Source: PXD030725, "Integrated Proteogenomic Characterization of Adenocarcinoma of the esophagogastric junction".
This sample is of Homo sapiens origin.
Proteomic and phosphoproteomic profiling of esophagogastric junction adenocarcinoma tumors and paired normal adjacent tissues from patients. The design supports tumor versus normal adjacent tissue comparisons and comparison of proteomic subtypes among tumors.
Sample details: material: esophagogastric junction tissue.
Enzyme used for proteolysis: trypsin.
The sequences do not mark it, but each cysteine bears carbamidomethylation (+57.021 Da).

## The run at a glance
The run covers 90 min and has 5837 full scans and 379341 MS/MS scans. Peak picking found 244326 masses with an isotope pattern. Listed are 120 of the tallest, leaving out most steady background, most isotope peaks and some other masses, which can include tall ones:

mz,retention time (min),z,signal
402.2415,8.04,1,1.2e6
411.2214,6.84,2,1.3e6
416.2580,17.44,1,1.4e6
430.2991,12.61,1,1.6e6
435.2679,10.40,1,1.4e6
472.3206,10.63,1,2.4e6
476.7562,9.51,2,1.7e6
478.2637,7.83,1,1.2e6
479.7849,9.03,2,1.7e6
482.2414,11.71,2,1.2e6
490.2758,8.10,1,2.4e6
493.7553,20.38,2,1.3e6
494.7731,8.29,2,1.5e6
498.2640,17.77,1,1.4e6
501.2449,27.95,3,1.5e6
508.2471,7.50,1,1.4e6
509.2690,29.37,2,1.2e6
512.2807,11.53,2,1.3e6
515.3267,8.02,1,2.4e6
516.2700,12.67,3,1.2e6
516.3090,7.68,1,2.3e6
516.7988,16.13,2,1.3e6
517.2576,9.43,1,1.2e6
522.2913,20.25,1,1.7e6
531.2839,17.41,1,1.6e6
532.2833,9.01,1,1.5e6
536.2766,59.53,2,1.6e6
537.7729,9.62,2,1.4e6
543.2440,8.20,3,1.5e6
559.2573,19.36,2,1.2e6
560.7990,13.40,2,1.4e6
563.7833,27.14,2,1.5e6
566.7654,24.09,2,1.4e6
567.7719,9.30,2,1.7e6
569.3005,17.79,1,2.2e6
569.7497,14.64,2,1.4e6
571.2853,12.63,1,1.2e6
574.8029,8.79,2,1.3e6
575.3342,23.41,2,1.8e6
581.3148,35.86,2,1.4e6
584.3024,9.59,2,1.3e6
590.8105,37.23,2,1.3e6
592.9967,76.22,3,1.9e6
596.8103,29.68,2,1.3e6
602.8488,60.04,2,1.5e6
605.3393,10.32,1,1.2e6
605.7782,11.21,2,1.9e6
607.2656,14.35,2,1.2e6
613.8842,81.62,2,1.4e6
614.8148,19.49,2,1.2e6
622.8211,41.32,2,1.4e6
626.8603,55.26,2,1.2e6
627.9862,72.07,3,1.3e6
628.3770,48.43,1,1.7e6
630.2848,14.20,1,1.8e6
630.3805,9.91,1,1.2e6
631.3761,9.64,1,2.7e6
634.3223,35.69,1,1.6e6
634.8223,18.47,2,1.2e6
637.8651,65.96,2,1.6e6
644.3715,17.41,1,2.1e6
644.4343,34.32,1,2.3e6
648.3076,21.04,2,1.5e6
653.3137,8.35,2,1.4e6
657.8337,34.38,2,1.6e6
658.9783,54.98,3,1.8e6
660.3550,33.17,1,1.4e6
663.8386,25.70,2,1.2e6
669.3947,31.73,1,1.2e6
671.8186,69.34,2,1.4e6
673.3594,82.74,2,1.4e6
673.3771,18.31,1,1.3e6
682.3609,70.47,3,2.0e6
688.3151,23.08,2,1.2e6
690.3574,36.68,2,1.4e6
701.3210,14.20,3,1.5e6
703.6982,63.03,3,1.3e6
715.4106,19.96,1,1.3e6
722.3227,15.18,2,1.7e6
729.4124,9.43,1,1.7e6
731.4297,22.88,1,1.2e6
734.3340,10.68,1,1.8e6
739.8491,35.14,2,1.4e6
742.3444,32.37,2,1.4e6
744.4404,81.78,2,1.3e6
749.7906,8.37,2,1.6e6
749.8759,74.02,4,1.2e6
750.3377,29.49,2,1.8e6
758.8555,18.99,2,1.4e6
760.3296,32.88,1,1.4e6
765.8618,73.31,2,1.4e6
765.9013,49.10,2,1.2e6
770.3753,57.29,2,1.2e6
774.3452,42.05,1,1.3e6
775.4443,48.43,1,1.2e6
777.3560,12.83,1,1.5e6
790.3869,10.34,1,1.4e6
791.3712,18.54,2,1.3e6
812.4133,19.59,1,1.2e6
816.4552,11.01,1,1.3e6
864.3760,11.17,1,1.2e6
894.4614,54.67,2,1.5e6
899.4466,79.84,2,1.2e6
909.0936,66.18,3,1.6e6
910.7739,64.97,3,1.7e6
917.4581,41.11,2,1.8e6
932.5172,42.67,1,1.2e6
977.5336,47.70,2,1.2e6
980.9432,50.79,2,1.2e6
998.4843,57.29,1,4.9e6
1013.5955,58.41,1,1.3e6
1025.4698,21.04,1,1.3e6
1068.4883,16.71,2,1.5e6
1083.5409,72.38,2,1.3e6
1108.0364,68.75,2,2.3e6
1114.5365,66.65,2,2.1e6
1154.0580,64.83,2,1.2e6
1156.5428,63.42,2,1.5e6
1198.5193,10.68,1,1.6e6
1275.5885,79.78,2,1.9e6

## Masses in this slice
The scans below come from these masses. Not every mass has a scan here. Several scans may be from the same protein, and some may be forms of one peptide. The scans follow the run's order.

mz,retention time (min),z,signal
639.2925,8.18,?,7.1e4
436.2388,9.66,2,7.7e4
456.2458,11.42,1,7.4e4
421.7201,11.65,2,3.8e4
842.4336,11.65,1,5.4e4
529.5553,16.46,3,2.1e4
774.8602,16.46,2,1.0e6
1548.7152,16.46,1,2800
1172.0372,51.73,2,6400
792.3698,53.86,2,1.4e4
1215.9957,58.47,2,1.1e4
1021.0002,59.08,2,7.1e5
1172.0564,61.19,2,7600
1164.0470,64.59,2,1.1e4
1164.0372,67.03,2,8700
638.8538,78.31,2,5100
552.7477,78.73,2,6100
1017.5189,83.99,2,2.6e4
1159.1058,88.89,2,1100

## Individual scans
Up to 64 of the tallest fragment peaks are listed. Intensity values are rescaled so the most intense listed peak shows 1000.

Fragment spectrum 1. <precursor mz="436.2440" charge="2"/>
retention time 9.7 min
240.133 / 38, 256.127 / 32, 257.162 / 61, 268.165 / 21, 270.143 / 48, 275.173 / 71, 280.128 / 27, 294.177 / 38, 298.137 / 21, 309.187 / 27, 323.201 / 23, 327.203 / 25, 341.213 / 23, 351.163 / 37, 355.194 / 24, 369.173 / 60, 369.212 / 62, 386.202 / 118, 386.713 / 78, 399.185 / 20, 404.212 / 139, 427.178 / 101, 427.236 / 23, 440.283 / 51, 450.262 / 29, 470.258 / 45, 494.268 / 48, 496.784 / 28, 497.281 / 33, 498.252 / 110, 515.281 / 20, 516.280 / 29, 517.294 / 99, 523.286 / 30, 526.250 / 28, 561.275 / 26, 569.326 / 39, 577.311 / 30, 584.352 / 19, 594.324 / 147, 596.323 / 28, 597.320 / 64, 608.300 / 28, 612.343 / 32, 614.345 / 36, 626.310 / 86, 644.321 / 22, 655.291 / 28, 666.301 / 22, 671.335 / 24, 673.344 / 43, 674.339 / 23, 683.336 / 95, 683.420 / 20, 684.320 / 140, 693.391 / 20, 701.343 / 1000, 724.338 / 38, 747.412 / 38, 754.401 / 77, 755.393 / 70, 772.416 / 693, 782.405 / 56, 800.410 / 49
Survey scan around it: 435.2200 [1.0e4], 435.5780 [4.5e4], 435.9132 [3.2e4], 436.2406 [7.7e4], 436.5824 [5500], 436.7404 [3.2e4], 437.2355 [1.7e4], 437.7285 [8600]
Matches:
1. VVSS[Dehydrated]IEQK (45%)
2. VVS[Dehydrated]SIEQK (45%)
The peaks do not settle the modification site.
Interpreted peaks for the first candidate: 256.127 [int VSS[Dehydrated]], 268.165 [b3-H2O], 270.143 [int SS[Dehydrated]I], 275.173 [y2], 327.203 [a4], 355.194 [b4], 369.212 [int VSS[Dehydrated]I], 386.202 [y3-H2O], 386.713 [y7^2], 399.185 [int SS[Dehydrated]IE], 404.212 [y3], 427.236 [precursor-H2O^2], 450.262 [b5-H2O], 517.294 [y4], 569.326 [a6], 597.320 [b6], 673.344 [y6], 754.401 [y7-H2O], 755.393 [y7-NH3], 772.416 [y7]

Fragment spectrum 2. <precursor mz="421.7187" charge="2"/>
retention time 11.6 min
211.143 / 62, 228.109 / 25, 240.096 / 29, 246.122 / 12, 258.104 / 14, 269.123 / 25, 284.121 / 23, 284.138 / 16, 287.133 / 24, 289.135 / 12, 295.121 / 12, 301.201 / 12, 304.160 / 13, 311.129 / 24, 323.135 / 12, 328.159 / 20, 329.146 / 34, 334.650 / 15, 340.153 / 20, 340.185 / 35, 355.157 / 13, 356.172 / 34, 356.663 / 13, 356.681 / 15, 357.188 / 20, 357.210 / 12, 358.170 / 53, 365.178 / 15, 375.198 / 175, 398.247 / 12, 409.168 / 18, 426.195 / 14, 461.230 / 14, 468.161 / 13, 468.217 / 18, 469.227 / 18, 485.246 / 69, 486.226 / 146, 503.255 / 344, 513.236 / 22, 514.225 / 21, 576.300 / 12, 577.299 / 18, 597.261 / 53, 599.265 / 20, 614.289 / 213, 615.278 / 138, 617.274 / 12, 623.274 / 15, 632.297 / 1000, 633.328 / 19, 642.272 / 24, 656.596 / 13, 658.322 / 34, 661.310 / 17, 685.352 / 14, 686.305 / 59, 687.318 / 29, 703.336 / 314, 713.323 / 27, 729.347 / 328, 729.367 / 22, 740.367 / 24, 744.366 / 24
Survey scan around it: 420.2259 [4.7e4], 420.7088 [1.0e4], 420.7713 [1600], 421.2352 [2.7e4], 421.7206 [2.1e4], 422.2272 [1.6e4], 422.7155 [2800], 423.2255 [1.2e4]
Matches:
1. [Delta:H(2)C(2)]-LAEQAER (85%)
Interpreted peaks: 211.143 [b2], 287.133 [y2-NH3], 304.160 [y2], 329.146 [int AEQ], 340.185 [b3], 357.188 [y3-H2O], 358.170 [y3-NH3], 375.198 [y3], 485.246 [y4-H2O], 486.226 [y4-NH3], 503.255 [y4], 614.289 [y5-H2O], 632.297 [y5], 686.305 [y6-NH3], 703.336 [y6]

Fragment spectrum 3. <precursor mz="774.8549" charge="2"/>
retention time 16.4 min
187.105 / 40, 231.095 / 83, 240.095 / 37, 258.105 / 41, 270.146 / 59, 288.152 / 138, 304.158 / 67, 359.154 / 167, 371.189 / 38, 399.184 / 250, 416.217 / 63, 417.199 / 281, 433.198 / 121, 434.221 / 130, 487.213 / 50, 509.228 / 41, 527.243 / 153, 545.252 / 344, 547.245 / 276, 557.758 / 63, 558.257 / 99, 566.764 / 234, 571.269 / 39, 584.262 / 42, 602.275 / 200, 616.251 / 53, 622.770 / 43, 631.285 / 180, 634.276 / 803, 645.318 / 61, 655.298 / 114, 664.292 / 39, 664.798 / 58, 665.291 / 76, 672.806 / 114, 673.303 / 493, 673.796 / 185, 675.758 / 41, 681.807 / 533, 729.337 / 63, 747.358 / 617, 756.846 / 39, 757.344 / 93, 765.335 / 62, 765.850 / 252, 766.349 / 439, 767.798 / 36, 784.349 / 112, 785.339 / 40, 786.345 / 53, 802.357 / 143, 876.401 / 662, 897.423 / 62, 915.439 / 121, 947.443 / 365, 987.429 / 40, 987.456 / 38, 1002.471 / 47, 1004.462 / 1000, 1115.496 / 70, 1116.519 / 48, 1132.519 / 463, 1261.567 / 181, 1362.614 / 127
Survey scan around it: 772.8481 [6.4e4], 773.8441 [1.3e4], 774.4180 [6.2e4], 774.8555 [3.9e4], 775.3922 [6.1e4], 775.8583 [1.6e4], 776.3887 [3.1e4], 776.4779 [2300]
Matches:
1. SVTEQGAELSNEER (99%)
Interpreted peaks: 187.105 [b2], 231.095 [int TE], 240.095 [int EQ-H2O], 258.105 [int EQ], 270.146 [b3-H2O], 288.152 [b3], 304.158 [y2], 359.154 [int TEQ], 371.189 [int GAEL], 399.184 [b4-H2O], 417.199 [b4], 433.198 [y3], 527.243 [b5-H2O], 545.252 [b5], 547.245 [y4], 557.758 [y10-H2O^2], 558.257 [y10-NH3^2], 566.764 [y10^2], 584.262 [b6-H2O], 602.275 [b6], 622.770 [y11-NH3^2], 631.285 [y11^2], 634.276 [y5], 645.318 [a7], 655.298 [b7-H2O], 672.806 [y12-H2O^2], 673.303 [b7], 681.807 [y12^2], 747.358 [y6], 765.850 [precursor-H2O^2], 766.349 [precursor-NH3^2], 784.349 [b8-H2O], 785.339 [b8-NH3], 802.357 [b8], 876.401 [y7], 897.423 [b9-H2O], 915.439 [b9], 947.443 [y8], 987.429 [y9-NH3], 1002.471 [b10], 1004.462 [y9], 1115.496 [y10-NH3], 1116.519 [b11], 1132.519 [y10], 1261.567 [y11], 1362.614 [y12]

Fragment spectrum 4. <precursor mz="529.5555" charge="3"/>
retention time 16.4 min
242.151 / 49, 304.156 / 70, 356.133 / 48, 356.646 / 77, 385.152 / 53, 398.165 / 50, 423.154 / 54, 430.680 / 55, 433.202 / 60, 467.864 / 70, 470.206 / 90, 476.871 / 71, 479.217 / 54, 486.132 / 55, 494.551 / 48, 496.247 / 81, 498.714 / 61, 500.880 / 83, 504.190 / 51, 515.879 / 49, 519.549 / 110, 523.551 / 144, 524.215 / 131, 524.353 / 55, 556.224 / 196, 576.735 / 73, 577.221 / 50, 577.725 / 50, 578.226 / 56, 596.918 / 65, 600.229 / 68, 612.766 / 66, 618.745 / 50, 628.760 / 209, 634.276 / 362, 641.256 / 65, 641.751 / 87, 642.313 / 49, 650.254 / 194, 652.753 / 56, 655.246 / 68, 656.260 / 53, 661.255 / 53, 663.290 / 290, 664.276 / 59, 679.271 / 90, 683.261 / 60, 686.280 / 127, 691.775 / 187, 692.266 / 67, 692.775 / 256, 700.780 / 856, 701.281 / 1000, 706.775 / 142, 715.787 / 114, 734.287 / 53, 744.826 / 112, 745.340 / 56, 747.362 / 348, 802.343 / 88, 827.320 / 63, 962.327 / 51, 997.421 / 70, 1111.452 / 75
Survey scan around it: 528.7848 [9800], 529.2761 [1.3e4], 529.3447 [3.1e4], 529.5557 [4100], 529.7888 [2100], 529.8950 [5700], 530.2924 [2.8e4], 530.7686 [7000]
Matches:
1. SVTEQGAELSNEER + a calcium ion in place of two protons (+37.947 Da) (site open) (40%)
Interpreted peaks: 304.156 [y2], 433.202 [y3], 523.551 [precursor-H2O^3], 634.276 [y5], 641.256 [y11-H2O^2], 641.751 [y11-NH3^2], 650.254 [y11^2], 691.775 [y12-H2O^2], 692.266 [y12-NH3^2], 700.780 [y12^2], 701.281 [y12^2+i], 747.362 [y6]

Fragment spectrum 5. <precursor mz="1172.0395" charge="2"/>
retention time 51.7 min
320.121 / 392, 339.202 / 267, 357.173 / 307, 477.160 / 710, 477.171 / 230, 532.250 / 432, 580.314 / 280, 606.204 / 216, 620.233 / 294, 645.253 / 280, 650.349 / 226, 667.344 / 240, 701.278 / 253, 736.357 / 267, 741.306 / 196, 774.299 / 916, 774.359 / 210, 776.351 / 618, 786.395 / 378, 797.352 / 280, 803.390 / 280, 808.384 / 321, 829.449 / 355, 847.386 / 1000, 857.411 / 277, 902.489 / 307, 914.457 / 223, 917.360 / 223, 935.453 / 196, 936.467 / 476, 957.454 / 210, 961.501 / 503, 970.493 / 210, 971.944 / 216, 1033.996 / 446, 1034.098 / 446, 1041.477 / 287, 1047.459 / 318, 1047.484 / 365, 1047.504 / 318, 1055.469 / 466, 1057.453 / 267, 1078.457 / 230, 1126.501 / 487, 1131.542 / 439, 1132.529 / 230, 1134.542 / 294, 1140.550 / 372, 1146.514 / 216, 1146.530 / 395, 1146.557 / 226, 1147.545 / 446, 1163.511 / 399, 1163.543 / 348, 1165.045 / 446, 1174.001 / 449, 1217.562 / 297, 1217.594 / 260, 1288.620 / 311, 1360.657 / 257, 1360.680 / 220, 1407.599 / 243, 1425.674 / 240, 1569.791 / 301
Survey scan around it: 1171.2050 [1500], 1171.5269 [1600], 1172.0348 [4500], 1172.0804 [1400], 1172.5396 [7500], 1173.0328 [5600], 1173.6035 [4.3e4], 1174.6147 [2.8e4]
Matches:
1. M[Oxidation]EAEPAEPLAAAVEAAN[Deamidated]GAEQTR (75%)
2. M[Oxidation]EAEPAEPLAAAVEAANGAEQ[Deamidated]TR (10%)
The peaks do not settle the modification site.
Interpreted peaks for the first candidate: 320.121 [a3], 477.160 [b4], 645.253 [b6], 774.299 [b7], 776.351 [y7], 847.386 [y8], 1033.996 [y21^2], 1047.459 [y10], 1055.469 [b10], 1126.501 [b11], 1146.530 [y11], 1163.543 [precursor-NH3^2], 1217.562 [y12], 1288.620 [y13], 1425.674 [b14], 1569.791 [y16]

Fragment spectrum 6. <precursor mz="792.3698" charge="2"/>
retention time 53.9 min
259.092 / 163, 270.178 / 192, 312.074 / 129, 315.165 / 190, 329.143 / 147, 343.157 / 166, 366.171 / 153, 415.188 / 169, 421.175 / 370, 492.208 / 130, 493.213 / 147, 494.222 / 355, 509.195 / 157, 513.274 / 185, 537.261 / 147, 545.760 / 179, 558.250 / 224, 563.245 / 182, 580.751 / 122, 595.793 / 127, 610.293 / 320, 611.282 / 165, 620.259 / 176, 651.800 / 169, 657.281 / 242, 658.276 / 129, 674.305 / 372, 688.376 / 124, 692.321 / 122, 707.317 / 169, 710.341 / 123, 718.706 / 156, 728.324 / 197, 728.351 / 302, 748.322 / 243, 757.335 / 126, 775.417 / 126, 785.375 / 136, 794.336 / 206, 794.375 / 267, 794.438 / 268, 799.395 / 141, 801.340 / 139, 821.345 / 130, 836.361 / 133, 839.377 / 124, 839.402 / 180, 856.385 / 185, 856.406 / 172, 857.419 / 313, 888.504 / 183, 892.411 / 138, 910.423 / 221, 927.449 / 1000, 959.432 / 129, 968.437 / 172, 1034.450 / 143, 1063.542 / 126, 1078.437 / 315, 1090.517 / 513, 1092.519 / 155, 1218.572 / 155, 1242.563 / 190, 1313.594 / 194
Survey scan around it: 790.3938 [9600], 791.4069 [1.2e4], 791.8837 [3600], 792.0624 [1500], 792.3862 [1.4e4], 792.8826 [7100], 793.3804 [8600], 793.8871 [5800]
Matches:
1. GIVDQSQQAYQEAF (99%)
Interpreted peaks: 270.178 [b3], 329.143 [int QEA], 343.157 [int VDQ], 366.171 [y3], 492.208 [int AYQE], 494.222 [y4], 513.274 [b5], 657.281 [y5], 710.341 [b7-H2O], 728.324 [y6], 728.351 [b7], 839.377 [b8-NH3], 856.385 [y7], 856.406 [b8], 910.423 [b9-NH3], 927.449 [b9], 1090.517 [b10], 1218.572 [b11]

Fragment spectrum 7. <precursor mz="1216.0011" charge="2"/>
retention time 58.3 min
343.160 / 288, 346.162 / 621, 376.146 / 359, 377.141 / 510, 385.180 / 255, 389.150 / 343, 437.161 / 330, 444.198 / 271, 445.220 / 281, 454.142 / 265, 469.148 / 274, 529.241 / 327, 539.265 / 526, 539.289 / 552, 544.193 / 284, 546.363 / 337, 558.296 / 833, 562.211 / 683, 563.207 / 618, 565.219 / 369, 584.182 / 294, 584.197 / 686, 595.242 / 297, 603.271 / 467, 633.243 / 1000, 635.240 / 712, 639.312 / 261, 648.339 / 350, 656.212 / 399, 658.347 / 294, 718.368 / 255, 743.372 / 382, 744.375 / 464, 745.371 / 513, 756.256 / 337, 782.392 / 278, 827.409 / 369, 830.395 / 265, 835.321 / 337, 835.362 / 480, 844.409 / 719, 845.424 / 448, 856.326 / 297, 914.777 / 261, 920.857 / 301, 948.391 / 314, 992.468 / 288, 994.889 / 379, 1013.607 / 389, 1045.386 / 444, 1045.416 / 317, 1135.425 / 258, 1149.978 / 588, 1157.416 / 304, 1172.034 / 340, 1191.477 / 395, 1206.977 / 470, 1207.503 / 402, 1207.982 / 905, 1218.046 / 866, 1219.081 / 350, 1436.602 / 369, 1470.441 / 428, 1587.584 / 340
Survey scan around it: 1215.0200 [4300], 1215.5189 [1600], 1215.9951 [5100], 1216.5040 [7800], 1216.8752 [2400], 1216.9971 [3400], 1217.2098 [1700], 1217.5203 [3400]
Matches:
1. DNLTLWTSDTQGDEAEAGEGGEN with a sodium ion in place of a proton (+21.982 Da); the site is not settled (40%)
Interpreted peaks: 343.160 [b3], 376.146 [y4], 539.289 [b5-H2O], 544.193 [y6-H2O], 562.211 [y6], 633.243 [y7], 743.372 [b6], 827.409 [b7-NH3], 844.409 [b7], 1206.977 [precursor-H2O^2], 1207.503 [precursor-NH3^2], 1587.584 [y16]

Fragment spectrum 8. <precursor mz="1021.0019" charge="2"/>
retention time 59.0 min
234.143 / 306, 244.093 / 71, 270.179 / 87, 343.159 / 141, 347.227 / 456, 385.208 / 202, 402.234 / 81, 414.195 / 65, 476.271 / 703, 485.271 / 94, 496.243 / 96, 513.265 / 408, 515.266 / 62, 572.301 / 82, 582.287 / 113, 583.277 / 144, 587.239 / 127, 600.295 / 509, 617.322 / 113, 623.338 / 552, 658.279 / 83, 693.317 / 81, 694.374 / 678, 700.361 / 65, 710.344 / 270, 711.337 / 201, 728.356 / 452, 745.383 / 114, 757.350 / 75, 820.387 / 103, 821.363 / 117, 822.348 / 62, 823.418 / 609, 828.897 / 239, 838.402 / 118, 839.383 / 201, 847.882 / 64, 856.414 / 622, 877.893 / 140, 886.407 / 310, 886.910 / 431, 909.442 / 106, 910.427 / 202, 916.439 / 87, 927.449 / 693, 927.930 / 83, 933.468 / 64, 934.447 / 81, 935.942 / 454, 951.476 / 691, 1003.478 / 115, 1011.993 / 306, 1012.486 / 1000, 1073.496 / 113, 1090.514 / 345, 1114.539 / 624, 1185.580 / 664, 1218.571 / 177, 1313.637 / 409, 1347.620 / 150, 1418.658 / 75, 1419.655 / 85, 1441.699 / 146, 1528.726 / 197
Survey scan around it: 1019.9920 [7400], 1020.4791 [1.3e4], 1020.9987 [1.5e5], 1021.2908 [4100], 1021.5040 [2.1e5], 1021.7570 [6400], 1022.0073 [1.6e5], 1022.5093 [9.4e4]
Against scan 6, this peptide measures about 457.26 Da heavier. Recurring here: scan 6's b3, b5, b7, b8, b9, b10 and b11. Shifted by that mass: that scan's y3 to 823.418 (y7 here), y4 to 951.476 (y8 here), y5 to 1114.539 (y9 here), y6 to 1185.580 (y10 here), y7 to 1313.637 (y11 here).
Matches:
1. GIVDQSQQAYQEAFEISK (99%)
Interpreted peaks: 234.143 [y2], 244.093 [int DQ], 270.179 [b3], 343.159 [int VDQ], 347.227 [y3], 385.208 [b4], 476.271 [y4], 485.271 [a5], 496.243 [b5-NH3], 513.265 [b5], 572.301 [a6], 582.287 [b6-H2O], 583.277 [b6-NH3], 600.295 [b6], 623.338 [y5], 694.374 [y6], 700.361 [a7], 710.344 [b7-H2O], 728.356 [b7], 820.387 [y14-NH3^2], 823.418 [y7], 828.897 [y14^2], 838.402 [b8-H2O], 839.383 [b8-NH3], 856.414 [b8], 877.893 [y15-NH3^2], 886.407 [y15^2], 886.910 [y15^2+i], 909.442 [b9-H2O], 910.427 [b9-NH3], 927.449 [b9], 933.468 [y8-H2O], 934.447 [y8-NH3], 935.942 [y16^2], 951.476 [y8], 1011.993 [precursor-H2O^2], 1012.486 [precursor-NH3^2], 1073.496 [b10-NH3], 1090.514 [b10], 1114.539 [y9], 1185.580 [y10], 1218.571 [b11], 1313.637 [y11], 1347.620 [b12], 1418.658 [b13], 1419.655 [b13+i], 1441.699 [y12], 1528.726 [y13]

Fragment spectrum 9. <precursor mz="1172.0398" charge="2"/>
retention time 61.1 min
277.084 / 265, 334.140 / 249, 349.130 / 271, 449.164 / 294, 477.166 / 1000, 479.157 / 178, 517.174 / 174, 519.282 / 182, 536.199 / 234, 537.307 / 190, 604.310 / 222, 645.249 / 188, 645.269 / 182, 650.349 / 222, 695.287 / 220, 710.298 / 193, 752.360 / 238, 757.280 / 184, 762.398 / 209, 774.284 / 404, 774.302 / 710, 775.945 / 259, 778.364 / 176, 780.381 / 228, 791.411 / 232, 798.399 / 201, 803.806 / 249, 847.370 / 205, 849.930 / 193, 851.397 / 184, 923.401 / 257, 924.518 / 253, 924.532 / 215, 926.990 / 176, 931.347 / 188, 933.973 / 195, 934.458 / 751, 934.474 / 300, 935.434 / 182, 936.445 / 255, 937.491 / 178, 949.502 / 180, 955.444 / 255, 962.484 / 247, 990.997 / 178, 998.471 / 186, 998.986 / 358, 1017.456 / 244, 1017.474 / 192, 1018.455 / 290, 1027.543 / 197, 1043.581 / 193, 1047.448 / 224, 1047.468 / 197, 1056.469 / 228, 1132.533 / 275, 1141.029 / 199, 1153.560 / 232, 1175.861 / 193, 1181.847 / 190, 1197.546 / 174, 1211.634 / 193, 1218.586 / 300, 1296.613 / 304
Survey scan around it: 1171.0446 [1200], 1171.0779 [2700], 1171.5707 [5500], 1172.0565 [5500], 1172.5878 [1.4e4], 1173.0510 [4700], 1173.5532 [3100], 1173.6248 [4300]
Matches: unassigned

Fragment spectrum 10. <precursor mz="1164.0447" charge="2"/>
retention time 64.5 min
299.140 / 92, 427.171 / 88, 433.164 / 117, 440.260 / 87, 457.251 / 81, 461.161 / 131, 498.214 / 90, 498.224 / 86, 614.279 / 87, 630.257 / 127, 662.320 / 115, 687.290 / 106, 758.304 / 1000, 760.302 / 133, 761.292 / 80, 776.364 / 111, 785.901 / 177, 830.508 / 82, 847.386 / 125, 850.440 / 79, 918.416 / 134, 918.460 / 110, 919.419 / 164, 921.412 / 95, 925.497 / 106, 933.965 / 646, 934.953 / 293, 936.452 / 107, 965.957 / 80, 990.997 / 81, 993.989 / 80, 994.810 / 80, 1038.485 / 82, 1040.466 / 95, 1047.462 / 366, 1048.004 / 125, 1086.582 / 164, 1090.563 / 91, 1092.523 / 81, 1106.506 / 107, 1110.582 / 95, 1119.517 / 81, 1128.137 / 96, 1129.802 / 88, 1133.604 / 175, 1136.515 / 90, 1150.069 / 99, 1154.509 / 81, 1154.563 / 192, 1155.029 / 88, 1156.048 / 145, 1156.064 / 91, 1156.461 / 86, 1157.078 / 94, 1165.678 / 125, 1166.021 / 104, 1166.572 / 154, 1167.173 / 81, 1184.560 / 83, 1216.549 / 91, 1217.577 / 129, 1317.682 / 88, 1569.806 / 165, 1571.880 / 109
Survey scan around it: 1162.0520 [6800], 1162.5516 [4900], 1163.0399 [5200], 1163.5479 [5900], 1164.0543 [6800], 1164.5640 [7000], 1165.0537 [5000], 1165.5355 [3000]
Matches:
1. MEAEPAEPLAAAVEAAN[Deamidated]GAEQTR (55%)
2. MEAEPAEPLAAAVEAANGAEQ[Deamidated]TR (35%)
The peaks do not settle the modification site.
Interpreted peaks for the first candidate: 461.161 [b4], 758.304 [b7], 776.364 [y7], 847.386 [y8], 918.416 [y9], 933.965 [y19^2], 1047.462 [y10], 1092.523 [b11-H2O], 1155.029 [precursor-H2O^2], 1217.577 [y12], 1569.806 [y16]

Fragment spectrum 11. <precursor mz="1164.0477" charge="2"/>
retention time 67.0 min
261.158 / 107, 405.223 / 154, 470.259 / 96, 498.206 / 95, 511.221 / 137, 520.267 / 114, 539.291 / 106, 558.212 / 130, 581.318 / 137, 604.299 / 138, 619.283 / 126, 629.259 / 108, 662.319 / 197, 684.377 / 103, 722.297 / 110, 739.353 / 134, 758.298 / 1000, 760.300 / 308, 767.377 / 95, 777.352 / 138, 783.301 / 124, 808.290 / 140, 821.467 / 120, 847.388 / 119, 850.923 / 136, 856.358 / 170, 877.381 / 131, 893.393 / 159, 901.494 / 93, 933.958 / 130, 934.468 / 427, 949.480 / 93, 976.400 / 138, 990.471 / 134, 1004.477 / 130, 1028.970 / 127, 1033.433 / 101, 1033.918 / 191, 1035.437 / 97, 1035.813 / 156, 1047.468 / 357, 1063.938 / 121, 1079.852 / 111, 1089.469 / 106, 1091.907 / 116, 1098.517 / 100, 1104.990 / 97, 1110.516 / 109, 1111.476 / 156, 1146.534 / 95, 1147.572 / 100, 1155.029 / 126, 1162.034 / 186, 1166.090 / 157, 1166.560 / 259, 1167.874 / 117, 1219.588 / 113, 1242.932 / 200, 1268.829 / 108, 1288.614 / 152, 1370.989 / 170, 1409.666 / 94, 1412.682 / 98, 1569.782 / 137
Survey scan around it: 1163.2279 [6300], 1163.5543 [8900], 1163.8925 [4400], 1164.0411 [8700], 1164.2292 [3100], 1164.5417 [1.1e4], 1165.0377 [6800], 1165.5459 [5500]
Matches:
1. MEAEPAEPLAAAVEAAN[Deamidated]GAEQTR (75%)
2. MEAEPAEPLAAAVEAANGAEQ[Deamidated]TR (20%)
The peaks do not settle the modification site.
Interpreted peaks for the first candidate: 558.212 [b5], 604.299 [y5], 629.259 [b6], 758.298 [b7], 847.388 [y8], 933.958 [y19^2], 1047.468 [y10], 1098.517 [y22^2], 1110.516 [b11], 1146.534 [y11], 1155.029 [precursor-H2O^2], 1288.614 [y13], 1409.666 [b14], 1569.782 [y16]

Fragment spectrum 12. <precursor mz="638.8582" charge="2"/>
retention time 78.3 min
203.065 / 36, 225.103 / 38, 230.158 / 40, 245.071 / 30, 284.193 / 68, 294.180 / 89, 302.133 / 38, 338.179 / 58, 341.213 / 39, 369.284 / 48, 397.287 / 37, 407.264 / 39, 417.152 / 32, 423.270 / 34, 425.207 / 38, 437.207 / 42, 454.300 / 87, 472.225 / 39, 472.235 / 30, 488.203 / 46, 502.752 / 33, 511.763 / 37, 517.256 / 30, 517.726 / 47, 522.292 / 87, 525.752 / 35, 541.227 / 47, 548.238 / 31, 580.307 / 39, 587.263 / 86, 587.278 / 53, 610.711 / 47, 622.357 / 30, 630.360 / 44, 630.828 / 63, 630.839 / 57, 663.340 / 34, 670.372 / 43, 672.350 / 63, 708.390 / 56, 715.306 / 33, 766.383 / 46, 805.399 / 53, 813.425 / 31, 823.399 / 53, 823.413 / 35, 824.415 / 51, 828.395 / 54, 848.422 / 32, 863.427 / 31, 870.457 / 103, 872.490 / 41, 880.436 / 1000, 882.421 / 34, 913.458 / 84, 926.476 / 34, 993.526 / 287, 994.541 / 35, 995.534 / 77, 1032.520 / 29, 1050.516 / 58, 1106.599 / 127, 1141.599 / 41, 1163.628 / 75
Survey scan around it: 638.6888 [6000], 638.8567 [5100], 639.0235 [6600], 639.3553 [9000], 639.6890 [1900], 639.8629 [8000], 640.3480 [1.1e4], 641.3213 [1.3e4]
Matches:
1. LGLLGDSVDIFK (99%)
Interpreted peaks: 203.065 [int DS], 284.193 [b3], 294.180 [y2], 302.133 [int DSV], 407.264 [y3], 454.300 [b5], 522.292 [y4], 708.390 [y6], 805.399 [y7-H2O], 823.413 [y7], 870.457 [b9], 880.436 [y8], 993.526 [y9], 1106.599 [y10], 1163.628 [y11]

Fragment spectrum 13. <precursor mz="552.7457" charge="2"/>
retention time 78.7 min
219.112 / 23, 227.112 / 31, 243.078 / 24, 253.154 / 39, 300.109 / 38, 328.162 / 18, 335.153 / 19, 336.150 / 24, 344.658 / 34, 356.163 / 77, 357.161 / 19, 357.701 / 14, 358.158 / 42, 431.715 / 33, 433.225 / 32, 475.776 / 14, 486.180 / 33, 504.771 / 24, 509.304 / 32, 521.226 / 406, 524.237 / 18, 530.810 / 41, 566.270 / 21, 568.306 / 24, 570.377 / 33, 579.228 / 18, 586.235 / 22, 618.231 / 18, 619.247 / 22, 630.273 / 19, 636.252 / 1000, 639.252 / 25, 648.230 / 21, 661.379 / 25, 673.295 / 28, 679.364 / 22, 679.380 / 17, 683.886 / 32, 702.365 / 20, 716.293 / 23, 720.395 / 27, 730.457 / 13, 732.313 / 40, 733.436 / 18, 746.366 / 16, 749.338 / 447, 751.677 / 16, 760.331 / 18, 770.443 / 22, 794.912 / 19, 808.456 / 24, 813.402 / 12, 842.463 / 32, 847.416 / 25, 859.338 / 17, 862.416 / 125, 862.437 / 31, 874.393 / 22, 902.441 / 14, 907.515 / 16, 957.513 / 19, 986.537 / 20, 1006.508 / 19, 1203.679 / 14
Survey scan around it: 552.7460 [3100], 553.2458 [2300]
Matches:
1. [Gln->pyro-Glu]-QMLLDWCR (99%)
Interpreted peaks: 243.078 [b2], 335.153 [y2], 356.163 [b3], 431.715 [y6^2], 521.226 [y3], 566.270 [b5-H2O], 636.252 [y4], 732.313 [y5-NH3], 749.338 [y5], 862.416 [y6]

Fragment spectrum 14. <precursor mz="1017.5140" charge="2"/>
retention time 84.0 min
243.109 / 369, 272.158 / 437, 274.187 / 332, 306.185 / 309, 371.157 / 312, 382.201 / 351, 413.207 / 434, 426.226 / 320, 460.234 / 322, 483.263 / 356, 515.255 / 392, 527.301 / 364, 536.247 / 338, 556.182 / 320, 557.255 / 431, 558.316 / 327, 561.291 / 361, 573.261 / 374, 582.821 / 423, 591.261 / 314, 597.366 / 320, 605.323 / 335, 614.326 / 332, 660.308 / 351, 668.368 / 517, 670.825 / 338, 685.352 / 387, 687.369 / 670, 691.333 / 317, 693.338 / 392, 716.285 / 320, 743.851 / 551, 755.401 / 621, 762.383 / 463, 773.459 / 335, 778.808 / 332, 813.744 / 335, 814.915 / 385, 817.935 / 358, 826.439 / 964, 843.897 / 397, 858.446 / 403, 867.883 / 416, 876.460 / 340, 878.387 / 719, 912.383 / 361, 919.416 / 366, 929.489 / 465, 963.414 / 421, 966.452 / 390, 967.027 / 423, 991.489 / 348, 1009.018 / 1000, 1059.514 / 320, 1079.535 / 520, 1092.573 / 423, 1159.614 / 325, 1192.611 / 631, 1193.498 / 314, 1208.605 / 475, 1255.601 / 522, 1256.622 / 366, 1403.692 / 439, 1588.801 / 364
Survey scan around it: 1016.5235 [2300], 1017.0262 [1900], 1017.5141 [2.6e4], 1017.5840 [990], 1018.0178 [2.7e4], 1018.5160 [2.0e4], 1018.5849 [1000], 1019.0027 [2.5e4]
Matches:
1. ALNFSVFYYEILNSPEK (80%)
Interpreted peaks: 460.234 [y4], 515.255 [b5-H2O], 557.255 [y5-NH3], 614.326 [b6-H2O], 687.369 [y6], 693.338 [y11-NH3^2], 762.383 [b7-NH3], 929.489 [y8], 1009.018 [precursor-NH3^2], 1092.573 [y9], 1255.601 [y10], 1588.801 [y13]

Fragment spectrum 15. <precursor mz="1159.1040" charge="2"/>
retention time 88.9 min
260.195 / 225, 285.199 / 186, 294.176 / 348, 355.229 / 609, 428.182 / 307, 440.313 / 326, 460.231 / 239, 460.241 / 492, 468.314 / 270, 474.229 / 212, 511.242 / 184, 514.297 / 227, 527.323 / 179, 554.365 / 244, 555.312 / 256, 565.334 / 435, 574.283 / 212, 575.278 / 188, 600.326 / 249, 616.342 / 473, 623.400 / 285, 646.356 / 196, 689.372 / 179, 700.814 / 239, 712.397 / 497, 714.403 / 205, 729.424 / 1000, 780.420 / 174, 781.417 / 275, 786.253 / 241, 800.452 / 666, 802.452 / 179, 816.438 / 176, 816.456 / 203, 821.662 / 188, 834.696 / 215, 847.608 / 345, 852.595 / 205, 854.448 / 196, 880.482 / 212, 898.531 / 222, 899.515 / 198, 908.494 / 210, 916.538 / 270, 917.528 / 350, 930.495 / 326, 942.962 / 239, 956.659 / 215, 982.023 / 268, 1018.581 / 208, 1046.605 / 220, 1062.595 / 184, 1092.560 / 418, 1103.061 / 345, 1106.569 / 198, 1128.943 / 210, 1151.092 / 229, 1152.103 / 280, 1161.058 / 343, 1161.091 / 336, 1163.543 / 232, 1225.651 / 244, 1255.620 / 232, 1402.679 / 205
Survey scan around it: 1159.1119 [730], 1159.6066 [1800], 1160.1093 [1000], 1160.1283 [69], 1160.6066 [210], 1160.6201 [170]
Matches:
1. LGLALNFSVFYYEILNSPEK (99%)
Interpreted peaks: 355.229 [b4], 460.241 [y4], 468.314 [b5], 565.334 [b6-NH3], 574.283 [y5], 712.397 [b7-NH3], 729.424 [b7], 800.452 [y7], 816.456 [b8], 1062.595 [b10], 1092.560 [y9], 1225.651 [b11], 1255.620 [y10], 1402.679 [y11]

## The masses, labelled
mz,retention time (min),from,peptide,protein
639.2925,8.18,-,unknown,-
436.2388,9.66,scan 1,VVSS[Dehydrated]IEQK (site uncertain),YWHAZ
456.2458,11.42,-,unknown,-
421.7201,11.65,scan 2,[Delta:H(2)C(2)]-LAEQAER,YWHAZ (or a close relative)
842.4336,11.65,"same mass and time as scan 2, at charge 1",[Delta:H(2)C(2)]-LAEQAER,YWHAZ (or a close relative)
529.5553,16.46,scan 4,"SVTEQGAELSNEER, carrying a calcium ion in place of two protons (+37.947 Da) at an undetermined site (only a guess)","YWHAZ, if the peptide is right"
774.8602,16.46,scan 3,SVTEQGAELSNEER,YWHAZ
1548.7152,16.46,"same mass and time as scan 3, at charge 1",SVTEQGAELSNEER,YWHAZ
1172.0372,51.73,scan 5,M[Oxidation]EAEPAEPLAAAVEAAN[Deamidated]GAEQTR (site uncertain),SMTN
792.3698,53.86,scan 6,GIVDQSQQAYQEAF,YWHAZ
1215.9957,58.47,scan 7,"DNLTLWTSDTQGDEAEAGEGGEN plus a sodium ion in place of a proton (+21.982 Da), site not determined (only a guess)","YWHAZ, if the peptide is right"
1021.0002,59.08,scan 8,GIVDQSQQAYQEAFEISK,YWHAZ
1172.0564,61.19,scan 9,unknown,-
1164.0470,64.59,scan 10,MEAEPAEPLAAAVEAAN[Deamidated]GAEQTR (site uncertain),SMTN
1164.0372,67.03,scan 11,MEAEPAEPLAAAVEAAN[Deamidated]GAEQTR (site uncertain),SMTN
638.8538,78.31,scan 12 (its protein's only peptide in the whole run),LGLLGDSVDIFK,CEL (rests on one peptide)
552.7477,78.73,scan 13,[Gln->pyro-Glu]-QMLLDWCR,SMTN
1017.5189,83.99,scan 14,ALNFSVFYYEILNSPEK (uncertain),"YWHAZ (or a close relative), if the peptide is right"
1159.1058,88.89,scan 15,LGLALNFSVFYYEILNSPEK,YWHAZ (or a close relative)

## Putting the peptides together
- Scans 1, 2, 3, 6, 8 and 15: 6 peptides of 14-3-3 protein zeta/delta (YWHAZ, P63104). These scans cover residues 12-18, 28-41, 61-68, 140-157 and 168-187 of its 245 residues. 2 of the peptides could also come from a close relative. Scans 4, 7 and 14 may belong here too.
- Scans 5, 10, 11 and 13: 2 peptides of Smoothelin (SMTN, P53814). These scans cover residues 545-567 and 803-810 of its 917 residues.